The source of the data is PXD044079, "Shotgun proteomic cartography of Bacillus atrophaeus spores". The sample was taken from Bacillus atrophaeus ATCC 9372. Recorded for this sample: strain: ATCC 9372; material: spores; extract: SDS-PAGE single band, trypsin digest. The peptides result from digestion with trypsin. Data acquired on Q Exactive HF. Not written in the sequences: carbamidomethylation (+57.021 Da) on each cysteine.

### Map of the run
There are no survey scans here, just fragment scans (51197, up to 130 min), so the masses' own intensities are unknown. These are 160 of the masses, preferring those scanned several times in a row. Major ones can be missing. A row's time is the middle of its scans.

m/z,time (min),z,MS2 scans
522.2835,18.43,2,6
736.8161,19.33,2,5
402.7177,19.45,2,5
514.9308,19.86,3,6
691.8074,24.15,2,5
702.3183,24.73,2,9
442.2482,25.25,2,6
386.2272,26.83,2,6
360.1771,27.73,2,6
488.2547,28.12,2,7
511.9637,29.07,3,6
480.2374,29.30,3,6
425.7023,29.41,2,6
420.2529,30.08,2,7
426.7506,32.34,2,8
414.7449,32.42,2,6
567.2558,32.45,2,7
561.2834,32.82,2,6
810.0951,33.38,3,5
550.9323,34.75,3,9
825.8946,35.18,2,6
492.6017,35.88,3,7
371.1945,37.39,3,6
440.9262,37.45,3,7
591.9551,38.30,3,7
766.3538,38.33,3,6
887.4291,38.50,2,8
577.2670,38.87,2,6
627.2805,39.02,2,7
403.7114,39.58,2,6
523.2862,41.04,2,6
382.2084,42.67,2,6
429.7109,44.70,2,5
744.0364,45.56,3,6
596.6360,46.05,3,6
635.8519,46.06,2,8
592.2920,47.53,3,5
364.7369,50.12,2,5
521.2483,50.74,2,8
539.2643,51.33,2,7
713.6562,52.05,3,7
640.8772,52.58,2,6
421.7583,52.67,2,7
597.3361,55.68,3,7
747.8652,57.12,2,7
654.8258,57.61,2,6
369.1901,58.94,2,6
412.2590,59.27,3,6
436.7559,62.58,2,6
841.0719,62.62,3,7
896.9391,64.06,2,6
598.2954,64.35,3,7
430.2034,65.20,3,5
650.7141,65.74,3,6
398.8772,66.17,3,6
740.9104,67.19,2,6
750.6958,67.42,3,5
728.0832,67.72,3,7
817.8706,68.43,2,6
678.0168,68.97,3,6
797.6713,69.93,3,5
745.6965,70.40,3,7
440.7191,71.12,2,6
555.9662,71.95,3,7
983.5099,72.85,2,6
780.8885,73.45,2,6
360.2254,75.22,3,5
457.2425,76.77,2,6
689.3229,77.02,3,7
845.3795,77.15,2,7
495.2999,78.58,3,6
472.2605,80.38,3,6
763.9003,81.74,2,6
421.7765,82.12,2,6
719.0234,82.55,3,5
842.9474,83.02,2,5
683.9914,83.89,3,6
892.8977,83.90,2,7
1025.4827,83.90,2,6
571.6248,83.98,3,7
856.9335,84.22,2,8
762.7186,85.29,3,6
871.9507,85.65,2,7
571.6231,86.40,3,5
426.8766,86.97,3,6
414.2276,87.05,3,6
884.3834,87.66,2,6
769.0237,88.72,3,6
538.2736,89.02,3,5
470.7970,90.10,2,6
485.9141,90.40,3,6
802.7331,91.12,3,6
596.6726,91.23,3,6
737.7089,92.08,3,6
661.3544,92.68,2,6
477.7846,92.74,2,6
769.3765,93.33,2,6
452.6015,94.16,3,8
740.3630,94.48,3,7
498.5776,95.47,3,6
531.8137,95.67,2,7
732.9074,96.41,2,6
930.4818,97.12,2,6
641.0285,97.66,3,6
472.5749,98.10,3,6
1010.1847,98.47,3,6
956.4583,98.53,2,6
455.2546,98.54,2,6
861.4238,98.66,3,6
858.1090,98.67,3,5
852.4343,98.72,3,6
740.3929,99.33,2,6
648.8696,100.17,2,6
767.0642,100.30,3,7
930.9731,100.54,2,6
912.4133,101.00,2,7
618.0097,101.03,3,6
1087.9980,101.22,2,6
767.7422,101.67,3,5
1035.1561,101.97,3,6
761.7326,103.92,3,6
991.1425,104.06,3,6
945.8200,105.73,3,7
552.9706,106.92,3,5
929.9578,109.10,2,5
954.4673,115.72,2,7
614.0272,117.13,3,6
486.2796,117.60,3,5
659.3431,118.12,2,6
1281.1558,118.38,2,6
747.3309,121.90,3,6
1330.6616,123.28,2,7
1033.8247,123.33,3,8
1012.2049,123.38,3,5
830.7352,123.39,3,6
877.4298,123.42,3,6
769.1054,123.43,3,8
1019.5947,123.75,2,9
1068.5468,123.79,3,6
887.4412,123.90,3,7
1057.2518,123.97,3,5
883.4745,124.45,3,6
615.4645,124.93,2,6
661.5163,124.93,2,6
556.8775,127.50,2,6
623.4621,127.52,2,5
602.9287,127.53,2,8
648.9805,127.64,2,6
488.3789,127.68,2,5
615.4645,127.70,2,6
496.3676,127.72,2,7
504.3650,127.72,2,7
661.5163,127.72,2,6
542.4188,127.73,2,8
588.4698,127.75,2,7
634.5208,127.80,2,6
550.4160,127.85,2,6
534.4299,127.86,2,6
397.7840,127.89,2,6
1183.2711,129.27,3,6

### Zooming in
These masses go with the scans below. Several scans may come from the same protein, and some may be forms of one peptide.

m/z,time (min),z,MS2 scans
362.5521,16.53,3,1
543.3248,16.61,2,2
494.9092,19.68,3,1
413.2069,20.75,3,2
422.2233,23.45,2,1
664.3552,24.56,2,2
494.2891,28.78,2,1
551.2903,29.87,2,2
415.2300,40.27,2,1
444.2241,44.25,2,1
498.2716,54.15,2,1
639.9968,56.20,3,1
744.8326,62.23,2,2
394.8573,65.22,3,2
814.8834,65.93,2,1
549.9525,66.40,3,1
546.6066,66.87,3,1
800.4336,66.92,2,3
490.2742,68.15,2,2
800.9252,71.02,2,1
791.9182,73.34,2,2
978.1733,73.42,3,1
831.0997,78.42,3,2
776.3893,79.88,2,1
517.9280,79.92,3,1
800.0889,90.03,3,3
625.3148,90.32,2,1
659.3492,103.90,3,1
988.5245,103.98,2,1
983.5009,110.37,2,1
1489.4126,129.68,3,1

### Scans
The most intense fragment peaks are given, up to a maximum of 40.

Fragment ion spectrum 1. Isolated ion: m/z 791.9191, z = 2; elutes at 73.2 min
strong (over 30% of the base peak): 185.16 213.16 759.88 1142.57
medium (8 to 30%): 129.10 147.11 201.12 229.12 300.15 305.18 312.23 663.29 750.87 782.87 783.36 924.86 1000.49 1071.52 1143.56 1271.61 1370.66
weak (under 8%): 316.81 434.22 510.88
Explained peaks:
147.11,y1
305.18,y3
434.22,y4
1000.49,y10
1071.52,y11
1142.57,y12
1271.61,y13
1370.66,y14
213.16,b2
312.23,b3
129.10,y1-H2O
185.16,a2
201.12,VE-CO internal
229.12,VE internal
300.15,VEA internal
Candidates, best first:
1. IVVEAAN[Ammonia-loss]GPTTLEGTK	0.65
Source protein: Glutamate dehydrogenase (BATR1942_09360, A0ABM5LXZ8), if the peptide is right

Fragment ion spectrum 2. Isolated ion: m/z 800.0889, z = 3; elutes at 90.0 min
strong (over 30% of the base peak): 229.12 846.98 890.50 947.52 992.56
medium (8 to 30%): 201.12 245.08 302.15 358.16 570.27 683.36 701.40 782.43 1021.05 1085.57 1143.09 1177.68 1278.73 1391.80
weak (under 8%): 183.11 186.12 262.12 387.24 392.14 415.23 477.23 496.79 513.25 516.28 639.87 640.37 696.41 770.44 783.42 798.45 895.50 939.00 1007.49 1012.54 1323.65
Explained peaks:
513.25,y5
570.27,y6
683.36,y7
782.43,y8
895.50,y9
992.56,y10
496.79,y10²⁺
1177.68,y12
1278.73,y13
639.87,y13²⁺
1391.80,y14
696.41,y14²⁺
798.45,y16²⁺
846.98,y17²⁺
890.50,y18²⁺
947.52,y19²⁺
1021.05,y20²⁺
1085.57,y21²⁺
1143.09,y22²⁺
229.12,b2
358.16,b3
939.00,y19-NH3²⁺
1012.54,y20-NH3²⁺
201.12,a2
186.12,GK internal
245.08,DE internal
262.12,FN internal
302.15,PGF internal
415.23,PGFI internal
516.28,PGFIT internal
640.37,y13²⁺ isotope
Candidates, best first:
1. IDEFNSPGFITGKPLVLGGSHGR	0.99
Source protein: Glutamate dehydrogenase (BATR1942_09360, A0ABM5LXZ8)

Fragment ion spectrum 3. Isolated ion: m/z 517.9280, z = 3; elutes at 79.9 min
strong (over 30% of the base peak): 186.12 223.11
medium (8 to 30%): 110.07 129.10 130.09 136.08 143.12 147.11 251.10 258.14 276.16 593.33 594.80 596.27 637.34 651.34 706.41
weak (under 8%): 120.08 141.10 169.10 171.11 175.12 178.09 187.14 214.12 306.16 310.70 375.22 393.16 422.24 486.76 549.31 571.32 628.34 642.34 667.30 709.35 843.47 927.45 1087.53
Explained peaks:
147.11,y1
276.16,y2
375.22,y3
593.33,y5
706.41,y6
843.47,y7
422.24,y7²⁺
486.76,y8²⁺
1087.53,y9
594.80,y10²⁺
651.34,y11²⁺
251.10,b2
129.10,y1-H2O
130.09,y1-NH3
258.14,y2-H2O
642.34,y11-H2O²⁺
223.11,a2
110.07,imm H
120.08,imm F
136.08,imm Y
Candidates, best first:
1. SYLTDEHIAFVEK	0.99
Source protein: GTP pyrophosphokinase (BATR1942_11530, A0ABM5LZJ3)

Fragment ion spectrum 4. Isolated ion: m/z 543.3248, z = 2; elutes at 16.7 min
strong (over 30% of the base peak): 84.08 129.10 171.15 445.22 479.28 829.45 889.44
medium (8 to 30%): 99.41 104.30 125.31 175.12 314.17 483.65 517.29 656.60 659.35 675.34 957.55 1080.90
Explained peaks:
175.12,y1
659.35,y6
829.45,y8
957.55,y9
479.28,y9²⁺
84.08,imm K-NH3
Candidates, best first:
1. KKGIDIQGAR	0.90
Source protein: Glutamate dehydrogenase (BATR1942_09360, A0ABM5LXZ8)

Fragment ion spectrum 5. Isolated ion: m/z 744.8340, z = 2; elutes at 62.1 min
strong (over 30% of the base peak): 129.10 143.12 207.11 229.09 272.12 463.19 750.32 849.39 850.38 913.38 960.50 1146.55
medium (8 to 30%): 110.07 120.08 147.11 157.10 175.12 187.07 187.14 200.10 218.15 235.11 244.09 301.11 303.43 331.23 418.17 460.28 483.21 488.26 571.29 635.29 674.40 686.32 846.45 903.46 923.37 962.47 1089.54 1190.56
Explained peaks:
175.12,y1
488.26,y4
635.29,y5
750.32,y6
913.38,y7
235.11,b2
463.19,b4
571.29,y5-CH4SO
686.32,y6-CH4SO
849.39,y7-CH4SO
962.47,y8-CH4SO
207.11,a2
120.08,imm F
Candidates, best first:
1. SFNNIYDM[Oxidation]AQNR	0.99
Source protein: Glutamate dehydrogenase (BATR1942_09360, A0ABM5LXZ8)
Another precursor seems to contribute: GVDAGEGGGDTIELAK/2 at m/z 744.86, with y1 147.11, b2 157.10, y2 218.15, b3 272.12, y3 331.23, y4 460.28, y6 674.40, y8 846.45, y10 960.50, y11 1089.54

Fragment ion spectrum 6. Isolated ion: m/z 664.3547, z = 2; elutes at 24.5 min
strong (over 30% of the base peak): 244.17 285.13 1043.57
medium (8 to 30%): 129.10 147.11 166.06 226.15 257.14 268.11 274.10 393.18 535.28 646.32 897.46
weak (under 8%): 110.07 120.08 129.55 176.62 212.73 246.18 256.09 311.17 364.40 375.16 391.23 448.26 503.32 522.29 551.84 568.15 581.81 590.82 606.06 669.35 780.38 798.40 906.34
Explained peaks:
147.11,y1
246.18,y2
503.32,y4
1043.57,y9
522.29,y9²⁺
590.82,y10²⁺
285.13,b2
129.10,y1-H2O
581.81,y10-H2O²⁺
257.14,a2
311.17,PNV internal
669.35,PNVTEK internal
110.07,imm H
120.08,imm F
Candidates, best first:
1. FHPNVTEKEVK	0.99
Source protein: Glutamate dehydrogenase (BATR1942_09360, A0ABM5LXZ8)

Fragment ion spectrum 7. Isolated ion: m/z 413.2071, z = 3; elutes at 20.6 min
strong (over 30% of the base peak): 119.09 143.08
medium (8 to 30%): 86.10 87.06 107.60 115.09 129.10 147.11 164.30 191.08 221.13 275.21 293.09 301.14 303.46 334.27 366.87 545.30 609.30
Explained peaks:
147.11,y1
275.21,y2
143.08,b2
129.10,y1-H2O
115.09,a2
87.06,imm N
Candidates, best first:
1. AANEEATFEKK	0.90
Source protein: GTP pyrophosphokinase (BATR1942_11530, A0ABM5LZJ3)

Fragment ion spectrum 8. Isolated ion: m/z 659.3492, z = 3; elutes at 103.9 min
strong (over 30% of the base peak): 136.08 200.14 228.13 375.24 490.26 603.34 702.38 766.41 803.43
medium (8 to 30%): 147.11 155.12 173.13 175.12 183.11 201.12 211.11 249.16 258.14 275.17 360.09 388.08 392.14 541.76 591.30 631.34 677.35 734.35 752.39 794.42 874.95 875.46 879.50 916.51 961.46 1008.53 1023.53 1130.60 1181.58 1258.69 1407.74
Explained peaks:
147.11,y1
275.17,y2
631.34,y5
702.38,y6
803.43,y7
916.51,y8
1130.60,y10
874.95,y15²⁺
228.13,b2
961.46,b8
258.14,y2-NH3
211.11,b2-NH3
200.14,a2
Candidates, best first:
1. NLDFEVKDVLTAENIQK	0.99
Source protein: GTP pyrophosphokinase (BATR1942_11530, A0ABM5LZJ3)

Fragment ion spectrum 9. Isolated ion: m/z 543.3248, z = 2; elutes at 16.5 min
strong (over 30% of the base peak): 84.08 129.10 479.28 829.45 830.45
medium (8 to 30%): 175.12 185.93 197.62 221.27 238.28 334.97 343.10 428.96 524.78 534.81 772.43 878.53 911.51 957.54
The same precursor as scan 4 and at about the same time. Shared peaks include that scan's y1, y8, y9 and y9²⁺.
Explained peaks:
175.12,y1
772.43,y7
829.45,y8
957.54,y9
479.28,y9²⁺
534.81,parent-NH3²⁺
84.08,imm K-NH3
Candidates, best first:
1. KKGIDIQGAR	0.90
Source protein: Glutamate dehydrogenase (BATR1942_09360, A0ABM5LXZ8)

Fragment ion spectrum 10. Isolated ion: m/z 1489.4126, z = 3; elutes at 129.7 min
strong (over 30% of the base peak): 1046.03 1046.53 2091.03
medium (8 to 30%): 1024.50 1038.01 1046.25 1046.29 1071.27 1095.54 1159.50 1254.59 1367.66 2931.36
Explained peaks:
1024.50,y9
1254.59,y11
2091.03,y19
1046.03,y19²⁺
1046.53,y19²⁺ isotope
Candidates, best first:
1. LFNDTITNQELLELECDILVPAAIENQITEENAHNIQAK at M+2	0.35
2. LFN[Deamidated]DTITNQELLELECDILVPAAIENQITEENAHNIQAK at M+1	0.10
3. LFNDTITN[Deamidated]QELLELECDILVPAAIENQITEENAHNIQAK at M+1	0.10
A deamidated peptide is hard to tell from a heavier isotope of the unmodified one.
Source protein: Glutamate dehydrogenase (BATR1942_09360, A0ABM5LXZ8), if the peptide is right

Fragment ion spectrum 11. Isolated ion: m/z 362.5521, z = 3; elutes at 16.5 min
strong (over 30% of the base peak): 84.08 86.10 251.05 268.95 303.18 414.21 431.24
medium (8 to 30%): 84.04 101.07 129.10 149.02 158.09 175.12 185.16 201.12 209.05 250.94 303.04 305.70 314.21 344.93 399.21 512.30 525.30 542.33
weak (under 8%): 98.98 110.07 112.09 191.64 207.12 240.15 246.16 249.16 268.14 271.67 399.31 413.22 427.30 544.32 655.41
Explained peaks:
175.12,y1
246.16,y2
303.18,y3
431.24,y4
544.32,y5
129.10,b2²⁺
314.21,b3
427.30,b4
542.33,b5
271.67,b5²⁺
655.41,b6
158.09,y1-NH3
413.22,y4-H2O
414.21,y4-NH3
525.30,b5-NH3
399.31,a4
84.04,imm Q-NH3
84.08,imm K-NH3
86.10,imm L/I
101.07,imm Q
112.09,imm R-NH3
Candidates, best first:
1. KKGIDIQGAR	0.99
Source protein: Glutamate dehydrogenase (BATR1942_09360, A0ABM5LXZ8)

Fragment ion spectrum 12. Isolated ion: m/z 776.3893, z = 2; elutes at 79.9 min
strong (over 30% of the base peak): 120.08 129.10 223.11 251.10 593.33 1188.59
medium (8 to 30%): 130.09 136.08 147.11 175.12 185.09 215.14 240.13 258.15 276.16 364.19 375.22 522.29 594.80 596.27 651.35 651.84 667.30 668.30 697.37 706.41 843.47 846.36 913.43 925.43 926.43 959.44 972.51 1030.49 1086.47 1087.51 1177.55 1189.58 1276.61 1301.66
The same neutral mass as scan 3, at another charge and at about the same time. Shared peaks include scan 3's y1, y2, y3, y5, y6, y7, y10²⁺ and y11²⁺.
Explained peaks:
147.11,y1
276.16,y2
375.22,y3
522.29,y4
593.33,y5
706.41,y6
843.47,y7
972.51,y8
1188.59,y10
594.80,y10²⁺
1301.66,y11
651.35,y11²⁺
251.10,b2
364.19,b3
846.36,b7
959.44,b8
1030.49,b9
1177.55,b10
1276.61,b11
129.10,y1-H2O
130.09,y1-NH3
258.15,y2-H2O
223.11,a2
215.14,LT internal
120.08,imm F
136.08,imm Y
Candidates, best first:
1. SYLTDEHIAFVEK	0.99
Source protein: GTP pyrophosphokinase (BATR1942_11530, A0ABM5LZJ3)

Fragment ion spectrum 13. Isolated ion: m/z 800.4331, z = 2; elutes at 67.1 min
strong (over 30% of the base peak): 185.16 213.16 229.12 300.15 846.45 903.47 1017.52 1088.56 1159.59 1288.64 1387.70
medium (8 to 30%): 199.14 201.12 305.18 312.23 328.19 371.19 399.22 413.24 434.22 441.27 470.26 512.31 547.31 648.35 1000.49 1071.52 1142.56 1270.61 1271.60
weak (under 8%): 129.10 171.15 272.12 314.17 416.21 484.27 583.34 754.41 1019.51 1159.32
Explained peaks:
305.18,y3
434.22,y4
547.31,y5
648.35,y6
846.45,y8
903.47,y9
1017.52,y10
1088.56,y11
1159.59,y12
1288.64,y13
1387.70,y14
213.16,b2
312.23,b3
441.27,b4
512.31,b5
583.34,b6
754.41,b8
129.10,y1-H2O
416.21,y4-H2O
1000.49,y10-NH3
1071.52,y11-NH3
1142.56,y12-NH3
1271.60,y13-NH3
185.16,a2
171.15,VV-CO internal
199.14,VV internal
201.12,VE-CO internal
229.12,VE internal
272.12,EAA internal
300.15,VEA internal
328.19,VVE internal
371.19,VEAA internal
399.22,VVEA internal
413.24,PTTL internal
Candidates, best first:
1. IVVEAANGPTTLEGTK	0.99
Source protein: Glutamate dehydrogenase (BATR1942_09360, A0ABM5LXZ8)

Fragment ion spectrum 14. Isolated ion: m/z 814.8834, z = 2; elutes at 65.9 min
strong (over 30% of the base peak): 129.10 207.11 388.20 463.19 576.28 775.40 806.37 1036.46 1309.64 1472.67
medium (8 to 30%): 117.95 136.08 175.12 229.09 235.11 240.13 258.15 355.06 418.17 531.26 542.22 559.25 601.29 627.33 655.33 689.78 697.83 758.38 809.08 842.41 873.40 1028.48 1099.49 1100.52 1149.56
Relative to scan 5, this peptide measures about 140.10 Da heavier. The peaks in common include that scan's b2, b4 and y1. Moved by the same mass: that scan's y5 to 775.40 (y6 here).
Explained peaks:
175.12,y1
775.40,y6
388.20,y6²⁺
697.83,y11²⁺
235.11,b2
463.19,b4
576.28,b5
627.33,y5-NH3
758.38,y6-NH3
873.40,y7-NH3
1036.46,y8-NH3
559.25,b5-NH3
207.11,a2
806.37,parent-NH3²⁺
229.09,NN internal
136.08,imm Y
Candidates, best first:
1. SFNNIYDMAQNRR	0.90
Source protein: Glutamate dehydrogenase (BATR1942_09360, A0ABM5LXZ8)

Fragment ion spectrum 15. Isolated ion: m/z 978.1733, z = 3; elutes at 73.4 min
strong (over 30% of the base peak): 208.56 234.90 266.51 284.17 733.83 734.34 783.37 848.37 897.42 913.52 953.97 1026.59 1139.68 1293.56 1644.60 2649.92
Explained peaks:
284.17,y2
913.52,y8
1026.59,y9
1139.68,y10
733.83,b13²⁺
897.42,b16²⁺
953.97,b17²⁺
Candidates, best first:
1. VADRNTGHNEEDKLDVLLSTQTVIHK	0.60
Source protein: Glutamate dehydrogenase (BATR1942_09360, A0ABM5LXZ8), if the peptide is right

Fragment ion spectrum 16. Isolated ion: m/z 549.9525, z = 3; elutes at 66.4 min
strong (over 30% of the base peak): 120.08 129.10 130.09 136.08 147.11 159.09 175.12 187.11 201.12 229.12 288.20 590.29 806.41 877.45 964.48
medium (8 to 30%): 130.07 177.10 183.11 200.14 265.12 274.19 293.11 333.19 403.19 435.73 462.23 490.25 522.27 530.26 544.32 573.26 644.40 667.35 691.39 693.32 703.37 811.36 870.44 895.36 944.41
Explained peaks:
147.11,y1
544.32,y5
691.39,y6
806.41,y7
877.45,y8
964.48,y9
229.12,b2
129.10,y1-H2O
130.09,y1-NH3
201.12,a2
120.08,imm F
Candidates, best first:
1. VEEVNISADFSGRPK	0.90
Source protein: GTP pyrophosphokinase (BATR1942_11530, A0ABM5LZJ3)

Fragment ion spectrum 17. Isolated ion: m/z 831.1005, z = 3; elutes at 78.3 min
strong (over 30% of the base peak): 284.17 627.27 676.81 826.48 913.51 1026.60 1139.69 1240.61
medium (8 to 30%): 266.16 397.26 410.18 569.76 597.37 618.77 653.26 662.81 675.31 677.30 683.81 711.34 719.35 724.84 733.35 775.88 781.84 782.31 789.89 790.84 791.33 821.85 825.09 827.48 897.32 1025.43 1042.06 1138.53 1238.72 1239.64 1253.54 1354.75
Explained peaks:
284.17,y2
397.26,y3
597.37,y5
826.48,y7
913.51,y8
1026.60,y9
1139.69,y10
410.18,b4
653.26,b6
782.31,b7
897.32,b8
1025.43,b9
569.76,b10²⁺
1253.54,b11
627.27,b11²⁺
676.81,b12²⁺
733.35,b13²⁺
789.89,b14²⁺
266.16,y2-H2O
618.77,b11-NH3²⁺
724.84,b13-NH3²⁺
825.09,parent-H2O³⁺
Candidates, best first:
1. NTGHNEEDKLDVLLSTQTVIHK	0.99
Source protein: Glutamate dehydrogenase (BATR1942_09360, A0ABM5LXZ8)

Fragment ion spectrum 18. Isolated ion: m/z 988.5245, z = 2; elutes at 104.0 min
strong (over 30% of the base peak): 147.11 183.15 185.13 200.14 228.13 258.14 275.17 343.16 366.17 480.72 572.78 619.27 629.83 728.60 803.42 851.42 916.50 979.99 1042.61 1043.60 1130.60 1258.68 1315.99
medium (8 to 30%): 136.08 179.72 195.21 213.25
The same neutral mass as scan 8, at another charge and at about the same time. Recurring here: that scan's b2, y1, y2, y7, y8 and y10.
Explained peaks:
147.11,y1
275.17,y2
803.42,y7
916.50,y8
1130.60,y10
1258.68,y11
228.13,b2
343.16,b3
619.27,b5
258.14,y2-NH3
200.14,a2
979.99,parent-NH3²⁺
Candidates, best first:
1. NLDFEVKDVLTAENIQK	0.99
Source protein: GTP pyrophosphokinase (BATR1942_11530, A0ABM5LZJ3)

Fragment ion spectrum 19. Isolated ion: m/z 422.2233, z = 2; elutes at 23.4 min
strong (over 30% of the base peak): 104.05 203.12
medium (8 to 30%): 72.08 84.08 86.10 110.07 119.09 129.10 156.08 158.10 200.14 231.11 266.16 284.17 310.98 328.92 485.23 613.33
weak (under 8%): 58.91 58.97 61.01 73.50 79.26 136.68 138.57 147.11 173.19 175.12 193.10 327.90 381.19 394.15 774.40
Explained peaks:
147.11,y1
284.17,y2
613.33,y5
231.11,b2
129.10,y1-H2O
266.16,y2-H2O
381.19,y3-H2O
203.12,a2
72.08,imm V
84.08,imm K-NH3
86.10,imm L/I
104.05,imm M
110.07,imm H
Candidates, best first:
1. MVTLDHK	0.85
Source protein: GTP pyrophosphokinase (BATR1942_11530, A0ABM5LZJ3)

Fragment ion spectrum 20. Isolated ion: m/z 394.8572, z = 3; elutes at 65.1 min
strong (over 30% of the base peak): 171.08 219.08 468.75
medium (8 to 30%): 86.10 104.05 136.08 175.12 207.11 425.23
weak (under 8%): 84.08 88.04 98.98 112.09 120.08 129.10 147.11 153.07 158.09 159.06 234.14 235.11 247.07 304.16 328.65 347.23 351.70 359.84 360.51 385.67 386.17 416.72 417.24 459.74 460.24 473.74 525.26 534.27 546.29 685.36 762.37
Explained peaks:
175.12,y1
304.16,y2
417.24,y3
546.29,y4
351.70,y5²⁺
425.23,y6²⁺
468.75,y7²⁺
534.27,y8²⁺
247.07,b2
158.09,y1-NH3
685.36,y5-NH3
416.72,y6-NH3²⁺
459.74,y7-H2O²⁺
460.24,y7-NH3²⁺
525.26,y8-H2O²⁺
88.04,a1
219.08,a2
207.11,SF-CO internal
235.11,SF internal
86.10,imm L/I
104.05,imm M
112.09,imm R-NH3
120.08,imm F
Candidates, best first:
1. DMSFRELER	0.99
Source protein: Glutamate dehydrogenase (BATR1942_09360, A0ABM5LXZ8)

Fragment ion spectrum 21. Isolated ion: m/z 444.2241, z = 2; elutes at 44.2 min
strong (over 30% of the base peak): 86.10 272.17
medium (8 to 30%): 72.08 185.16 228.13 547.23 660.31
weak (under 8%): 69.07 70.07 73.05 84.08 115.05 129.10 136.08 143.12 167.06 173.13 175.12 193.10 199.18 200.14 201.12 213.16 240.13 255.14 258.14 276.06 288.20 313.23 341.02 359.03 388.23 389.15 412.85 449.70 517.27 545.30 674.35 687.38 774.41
Explained peaks:
175.12,y1
272.17,y2
547.23,y4
660.31,y5
115.05,b2
228.13,b3
255.14,y2-NH3
200.14,a3
276.06,CD internal
389.15,ICD internal
70.07,imm P
86.10,imm L/I
Candidates, best first:
1. GGIICDPR	0.99
Source protein: Glutamate dehydrogenase (BATR1942_09360, A0ABM5LXZ8)

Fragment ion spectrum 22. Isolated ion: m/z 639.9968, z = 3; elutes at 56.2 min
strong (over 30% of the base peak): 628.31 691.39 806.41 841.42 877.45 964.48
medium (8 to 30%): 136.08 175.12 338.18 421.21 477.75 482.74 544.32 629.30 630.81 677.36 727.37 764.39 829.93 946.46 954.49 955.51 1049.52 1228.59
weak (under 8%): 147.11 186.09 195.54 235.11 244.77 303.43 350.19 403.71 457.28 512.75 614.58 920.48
Compared with scan 16, the neutral mass is about 270.13 Da heavier. Recurring here: that scan's y1, y5, y6, y7, y8 and y9.
Explained peaks:
147.11,y1
457.28,y4
544.32,y5
691.39,y6
806.41,y7
403.71,y7²⁺
877.45,y8
964.48,y9
482.74,y9²⁺
628.31,b5
727.37,b6
841.42,b7
421.21,b7²⁺
954.49,b8
477.75,b8²⁺
946.46,y9-H2O
235.11,FS internal
Candidates, best first:
1. NRVEEVNISADFSGRPK	0.99
Source protein: GTP pyrophosphokinase (BATR1942_11530, A0ABM5LZJ3)

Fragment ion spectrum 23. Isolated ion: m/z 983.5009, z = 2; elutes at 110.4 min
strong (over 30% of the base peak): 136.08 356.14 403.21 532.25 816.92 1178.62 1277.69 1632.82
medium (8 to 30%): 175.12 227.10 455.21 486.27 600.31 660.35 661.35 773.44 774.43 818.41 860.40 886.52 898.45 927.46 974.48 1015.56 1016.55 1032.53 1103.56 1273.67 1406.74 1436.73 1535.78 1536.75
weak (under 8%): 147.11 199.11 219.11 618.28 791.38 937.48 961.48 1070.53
Explained peaks:
175.12,y1
403.21,y3
532.25,y4
660.35,y5
773.44,y6
886.52,y7
1015.56,y8
1178.62,y9
1277.69,y10
1406.74,y11
1535.78,y12
1632.82,y13
816.92,y13²⁺
898.45,y14²⁺
199.11,PE-CO internal
227.10,PE internal
356.14,PEE internal
455.21,PEEV internal
618.28,PEEVY internal
136.08,imm Y
Candidates, best first:
1. LGYPEEVYELLKEPMR	0.99
Source protein: Glutamate dehydrogenase (BATR1942_09360, A0ABM5LXZ8)

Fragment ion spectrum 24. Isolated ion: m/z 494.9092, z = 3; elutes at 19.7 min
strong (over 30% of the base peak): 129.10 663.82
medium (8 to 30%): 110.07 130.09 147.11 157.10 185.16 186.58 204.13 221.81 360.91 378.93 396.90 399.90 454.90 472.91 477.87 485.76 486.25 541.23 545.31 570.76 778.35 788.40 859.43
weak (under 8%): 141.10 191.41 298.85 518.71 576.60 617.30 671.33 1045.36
Explained peaks:
147.11,y1
617.30,y5
570.76,y9²⁺
663.82,y11²⁺
157.10,b2
130.09,y1-NH3
129.10,a2
110.07,imm H
Candidates, best first:
1. GVSVHRDDCPNVK	0.90
Source protein: GTP pyrophosphokinase (BATR1942_11530, A0ABM5LZJ3)

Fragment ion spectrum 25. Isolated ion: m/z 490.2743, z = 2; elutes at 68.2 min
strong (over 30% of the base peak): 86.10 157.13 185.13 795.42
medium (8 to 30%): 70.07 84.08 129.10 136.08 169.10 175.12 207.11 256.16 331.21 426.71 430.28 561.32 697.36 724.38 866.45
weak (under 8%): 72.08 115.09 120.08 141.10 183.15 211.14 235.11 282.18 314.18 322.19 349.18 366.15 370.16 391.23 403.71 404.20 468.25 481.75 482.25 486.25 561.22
Explained peaks:
175.12,y1
331.21,y3
430.28,y4
561.32,y5
724.38,y6
795.42,y7
866.45,y8
185.13,b2
256.16,b3
314.18,y3-NH3
157.13,a2
207.11,AY-CO internal
235.11,AY internal
366.15,AYM internal
72.08,imm V
86.10,imm L/I
136.08,imm Y
Candidates, best first:
1. LAAYMVGVR	0.99
Source protein: Glutamate dehydrogenase (BATR1942_09360, A0ABM5LXZ8)

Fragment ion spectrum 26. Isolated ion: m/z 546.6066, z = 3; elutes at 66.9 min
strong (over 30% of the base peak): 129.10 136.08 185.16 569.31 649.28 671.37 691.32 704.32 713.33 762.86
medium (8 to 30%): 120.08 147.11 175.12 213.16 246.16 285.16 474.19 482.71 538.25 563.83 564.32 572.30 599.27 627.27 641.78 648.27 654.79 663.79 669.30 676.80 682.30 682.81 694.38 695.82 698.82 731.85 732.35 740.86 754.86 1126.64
Explained peaks:
147.11,y1
599.27,y12²⁺
663.79,y13²⁺
713.33,y14²⁺
762.86,y15²⁺
213.16,b2
129.10,y1-H2O
654.79,y13-H2O²⁺
704.32,y14-H2O²⁺
185.16,a2
Candidates, best first:
1. IVVEAANGPTTLEGTK and a calcium ion in place of two protons (+37.947 Da), position not fixed by the fragments	0.40
Source protein: Glutamate dehydrogenase (BATR1942_09360, A0ABM5LXZ8), if the peptide is right

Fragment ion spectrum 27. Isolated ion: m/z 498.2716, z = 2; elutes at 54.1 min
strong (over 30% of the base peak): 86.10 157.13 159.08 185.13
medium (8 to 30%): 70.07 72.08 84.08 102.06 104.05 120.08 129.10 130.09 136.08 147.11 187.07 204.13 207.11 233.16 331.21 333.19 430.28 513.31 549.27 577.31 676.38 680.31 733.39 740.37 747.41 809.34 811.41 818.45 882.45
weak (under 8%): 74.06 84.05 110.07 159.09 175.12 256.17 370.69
Against scan 25, the neutral mass is about 15.99 Da heavier. Shared peaks include scan 25's b2, b3, y1, y3 and y4. Moved by the same mass: scan 25's y5 to 577.31, y6 to 740.37, y7 to 811.41, y8 to 882.45.
Explained peaks:
175.12,y1
331.21,y3
430.28,y4
577.31,y5
740.37,y6
370.69,y6²⁺
811.41,y7
882.45,y8
185.13,b2
256.17,b3
513.31,y5-CH4SO
676.38,y6-CH4SO
747.41,y7-CH4SO
818.45,y8-CH4SO
157.13,a2
72.08,imm V
86.10,imm L/I
104.05,imm M
136.08,imm Y
Candidates, best first:
1. LAAYM[Oxidation]VGVR	0.99
Source protein: Glutamate dehydrogenase (BATR1942_09360, A0ABM5LXZ8)

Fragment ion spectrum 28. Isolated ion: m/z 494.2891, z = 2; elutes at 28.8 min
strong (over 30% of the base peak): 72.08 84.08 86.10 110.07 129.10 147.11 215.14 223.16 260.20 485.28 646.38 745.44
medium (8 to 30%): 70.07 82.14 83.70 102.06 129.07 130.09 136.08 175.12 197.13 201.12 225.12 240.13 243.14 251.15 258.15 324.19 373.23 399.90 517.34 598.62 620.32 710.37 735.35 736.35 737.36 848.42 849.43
Explained peaks:
147.11,y1
260.20,y2
517.34,y4
646.38,y5
745.44,y6
373.23,y6²⁺
243.14,b2
129.10,y1-H2O
130.09,y1-NH3
225.12,b2-H2O
324.19,b3-H2O
710.37,b6-H2O
102.06,a1
215.14,a2
485.28,parent-H2O²⁺
240.13,EK-H2O internal
258.15,EK internal
72.08,imm V
84.08,imm K-NH3
86.10,imm L/I
Candidates, best first:
1. ELVEKEIK	0.99
Source protein: GTP pyrophosphokinase (BATR1942_11530, A0ABM5LZJ3)

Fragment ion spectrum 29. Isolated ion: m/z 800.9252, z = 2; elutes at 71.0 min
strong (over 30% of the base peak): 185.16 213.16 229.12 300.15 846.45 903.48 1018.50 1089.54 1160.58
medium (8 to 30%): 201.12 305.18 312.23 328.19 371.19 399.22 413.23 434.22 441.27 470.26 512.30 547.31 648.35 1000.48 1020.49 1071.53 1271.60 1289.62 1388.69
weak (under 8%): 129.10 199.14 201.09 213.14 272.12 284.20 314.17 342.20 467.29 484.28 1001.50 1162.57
Relative to scan 13, this peptide measures about 0.98 Da heavier. Shared peaks include that scan's b4, b5, y3, y4, y5, y6, y8 and y9. Moved by the same mass: scan 13's y10 to 1018.50, y11 to 1089.54, y12 to 1160.58, y13 to 1289.62, y14 to 1388.69.
Explained peaks:
305.18,y3
434.22,y4
547.31,y5
648.35,y6
846.45,y8
903.48,y9
1018.50,y10
1089.54,y11
1160.58,y12
1289.62,y13
1388.69,y14
213.16,b2
312.23,b3
441.27,b4
512.30,b5
129.10,y1-H2O
1000.48,y10-H2O
1071.53,y11-H2O
1271.60,y13-H2O
185.16,a2
199.14,VV internal
201.09,EA internal
201.12,VE-CO internal
229.12,VE internal
272.12,EAA internal
300.15,VEA internal
328.19,VVE internal
371.19,VEAA internal
399.22,VVEA internal
Candidates, best first:
1. IVVEAAN[Deamidated]GPTTLEGTK	0.99
Source protein: Glutamate dehydrogenase (BATR1942_09360, A0ABM5LXZ8)

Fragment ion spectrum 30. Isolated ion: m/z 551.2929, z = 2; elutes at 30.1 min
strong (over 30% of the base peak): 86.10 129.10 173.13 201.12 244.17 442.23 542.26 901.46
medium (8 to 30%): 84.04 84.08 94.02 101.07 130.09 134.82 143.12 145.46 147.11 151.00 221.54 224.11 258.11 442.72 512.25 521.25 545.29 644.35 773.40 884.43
Explained peaks:
147.11,y1
244.17,y2
545.29,y5
644.35,y6
773.40,y7
901.46,y8
201.12,b2
129.10,y1-H2O
130.09,y1-NH3
884.43,y8-NH3
442.23,y8-H2O²⁺
442.72,y8-NH3²⁺
173.13,a2
258.11,QE internal
84.04,imm E-H2O
84.08,imm K-NH3
101.07,imm Q
Candidates, best first:
1. TVQEVTAEPK	0.99
Source protein: GTP pyrophosphokinase (BATR1942_11530, A0ABM5LZJ3)

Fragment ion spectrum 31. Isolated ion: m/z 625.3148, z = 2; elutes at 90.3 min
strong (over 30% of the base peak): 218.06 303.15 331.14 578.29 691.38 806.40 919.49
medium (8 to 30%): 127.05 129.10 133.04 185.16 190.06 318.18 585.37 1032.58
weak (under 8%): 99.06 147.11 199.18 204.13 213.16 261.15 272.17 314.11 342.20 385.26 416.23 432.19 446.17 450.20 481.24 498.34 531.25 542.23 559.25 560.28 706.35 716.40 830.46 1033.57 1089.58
Explained peaks:
147.11,y1
204.13,y2
261.15,y3
318.18,y4
481.24,y5
578.29,y6
691.38,y7
806.40,y8
919.49,y9
1032.58,y10
1089.58,y11
218.06,b2
331.14,b3
559.25,b5
129.10,y1-H2O
133.04,a1
190.06,a2
303.15,a3
531.25,a5
432.19,PYGGG internal
Candidates, best first:
1. CGIIDLPYGGGK	0.99
Source protein: Glutamate dehydrogenase (BATR1942_09360, A0ABM5LXZ8)
Another precursor seems to contribute: VIEVKDDGSVNMSLLPR/3 at m/z 624.67, with b2 213.16, y2 272.17, b3 342.20, y3 385.26, y4 498.34, y5 585.37, y7 830.46

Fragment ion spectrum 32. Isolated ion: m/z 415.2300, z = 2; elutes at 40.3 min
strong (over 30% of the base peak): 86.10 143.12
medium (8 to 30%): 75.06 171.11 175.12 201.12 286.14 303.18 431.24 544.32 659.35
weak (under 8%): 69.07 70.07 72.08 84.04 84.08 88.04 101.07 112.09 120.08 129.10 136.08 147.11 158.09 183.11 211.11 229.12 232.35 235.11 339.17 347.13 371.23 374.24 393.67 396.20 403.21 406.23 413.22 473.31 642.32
Against scan 11, this peptide measures about 256.19 Da lighter. Shared peaks include that scan's y1, y3, y4 and y5. Shifted by that mass: that scan's b4 to 171.11 (b2 here), b5 to 286.14 (b3 here).
Explained peaks:
175.12,y1
303.18,y3
431.24,y4
544.32,y5
659.35,y6
171.11,b2
286.14,b3
158.09,y1-NH3
413.22,y4-H2O
642.32,y6-NH3
143.12,a2
406.23,parent-H2O²⁺
201.12,ID-CO internal
229.12,ID internal
84.04,imm Q-NH3
86.10,imm L/I
88.04,imm D
101.07,imm Q
112.09,imm R-NH3
Candidates, best first:
1. GIDIQGAR	0.99
Source protein: Glutamate dehydrogenase (BATR1942_09360, A0ABM5LXZ8)

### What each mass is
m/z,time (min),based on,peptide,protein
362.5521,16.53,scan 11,KKGIDIQGAR,Glutamate dehydrogenase (A0ABM5LXZ8)
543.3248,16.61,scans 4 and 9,KKGIDIQGAR,Glutamate dehydrogenase (A0ABM5LXZ8)
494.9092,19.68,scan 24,GVSVHRDDCPNVK,GTP pyrophosphokinase (A0ABM5LZJ3)
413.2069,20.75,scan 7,AANEEATFEKK,GTP pyrophosphokinase (A0ABM5LZJ3)
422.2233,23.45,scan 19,MVTLDHK,GTP pyrophosphokinase (A0ABM5LZJ3)
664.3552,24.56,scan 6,FHPNVTEKEVK,Glutamate dehydrogenase (A0ABM5LXZ8)
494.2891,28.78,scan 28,ELVEKEIK,GTP pyrophosphokinase (A0ABM5LZJ3)
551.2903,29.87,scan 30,TVQEVTAEPK,GTP pyrophosphokinase (A0ABM5LZJ3)
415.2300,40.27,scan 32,GIDIQGAR,Glutamate dehydrogenase (A0ABM5LXZ8)
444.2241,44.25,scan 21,GGIICDPR,Glutamate dehydrogenase (A0ABM5LXZ8)
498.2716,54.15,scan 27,LAAYM[Oxidation]VGVR,Glutamate dehydrogenase (A0ABM5LXZ8)
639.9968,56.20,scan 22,NRVEEVNISADFSGRPK,GTP pyrophosphokinase (A0ABM5LZJ3)
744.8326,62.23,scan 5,SFNNIYDM[Oxidation]AQNR,Glutamate dehydrogenase (A0ABM5LXZ8)
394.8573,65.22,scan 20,DMSFRELER,Glutamate dehydrogenase (A0ABM5LXZ8)
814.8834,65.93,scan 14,SFNNIYDMAQNRR,Glutamate dehydrogenase (A0ABM5LXZ8)
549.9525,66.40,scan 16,VEEVNISADFSGRPK,GTP pyrophosphokinase (A0ABM5LZJ3)
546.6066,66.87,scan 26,IVVEAANGPTTLEGTK + a calcium ion in place of two protons (+37.947 Da) (site open) (only a guess),"Glutamate dehydrogenase (A0ABM5LXZ8), if the peptide is right"
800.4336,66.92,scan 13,IVVEAANGPTTLEGTK,Glutamate dehydrogenase (A0ABM5LXZ8)
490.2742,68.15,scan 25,LAAYMVGVR,Glutamate dehydrogenase (A0ABM5LXZ8)
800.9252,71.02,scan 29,IVVEAAN[Deamidated]GPTTLEGTK,Glutamate dehydrogenase (A0ABM5LXZ8)
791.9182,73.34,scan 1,IVVEAAN[Ammonia-loss]GPTTLEGTK (uncertain),"Glutamate dehydrogenase (A0ABM5LXZ8), if the peptide is right"
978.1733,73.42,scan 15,VADRNTGHNEEDKLDVLLSTQTVIHK (uncertain),"Glutamate dehydrogenase (A0ABM5LXZ8), if the peptide is right"
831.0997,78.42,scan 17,NTGHNEEDKLDVLLSTQTVIHK,Glutamate dehydrogenase (A0ABM5LXZ8)
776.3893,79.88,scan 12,SYLTDEHIAFVEK,GTP pyrophosphokinase (A0ABM5LZJ3)
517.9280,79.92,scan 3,SYLTDEHIAFVEK,GTP pyrophosphokinase (A0ABM5LZJ3)
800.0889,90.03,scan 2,IDEFNSPGFITGKPLVLGGSHGR,Glutamate dehydrogenase (A0ABM5LXZ8)
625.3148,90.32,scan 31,CGIIDLPYGGGK,Glutamate dehydrogenase (A0ABM5LXZ8)
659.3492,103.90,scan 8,NLDFEVKDVLTAENIQK,GTP pyrophosphokinase (A0ABM5LZJ3)
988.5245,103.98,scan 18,NLDFEVKDVLTAENIQK,GTP pyrophosphokinase (A0ABM5LZJ3)
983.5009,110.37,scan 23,LGYPEEVYELLKEPMR,Glutamate dehydrogenase (A0ABM5LXZ8)
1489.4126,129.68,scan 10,LFNDTITNQELLELECDILVPAAIENQITEENAHNIQAK at M+2 (only a guess),"Glutamate dehydrogenase (A0ABM5LXZ8), if the peptide is right"

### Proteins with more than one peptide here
- Scans 2, 4, 5, 6, 9, 11, 13, 14, 17, 20, 21, 23, 25, 27, 29, 31 and 32: 13 peptides of Glutamate dehydrogenase (BATR1942_09360, A0ABM5LXZ8). These scans cover residues 6-27, 32-47, 85-95, 105-133, 174-196, 214-223, 320-335, 387-399 and 404-412 of its 424 residues. Scans 1, 10, 15 and 26 may belong here too.
- Scans 3, 7, 8, 12, 16, 18, 19, 22, 24, 28 and 30: 9 peptides of GTP pyrophosphokinase (BATR1942_11530, A0ABM5LZJ3). These scans cover residues 18-30, 227-243, 351-361, 436-442, 495-519, 566-575 and 620-632 of its 734 residues.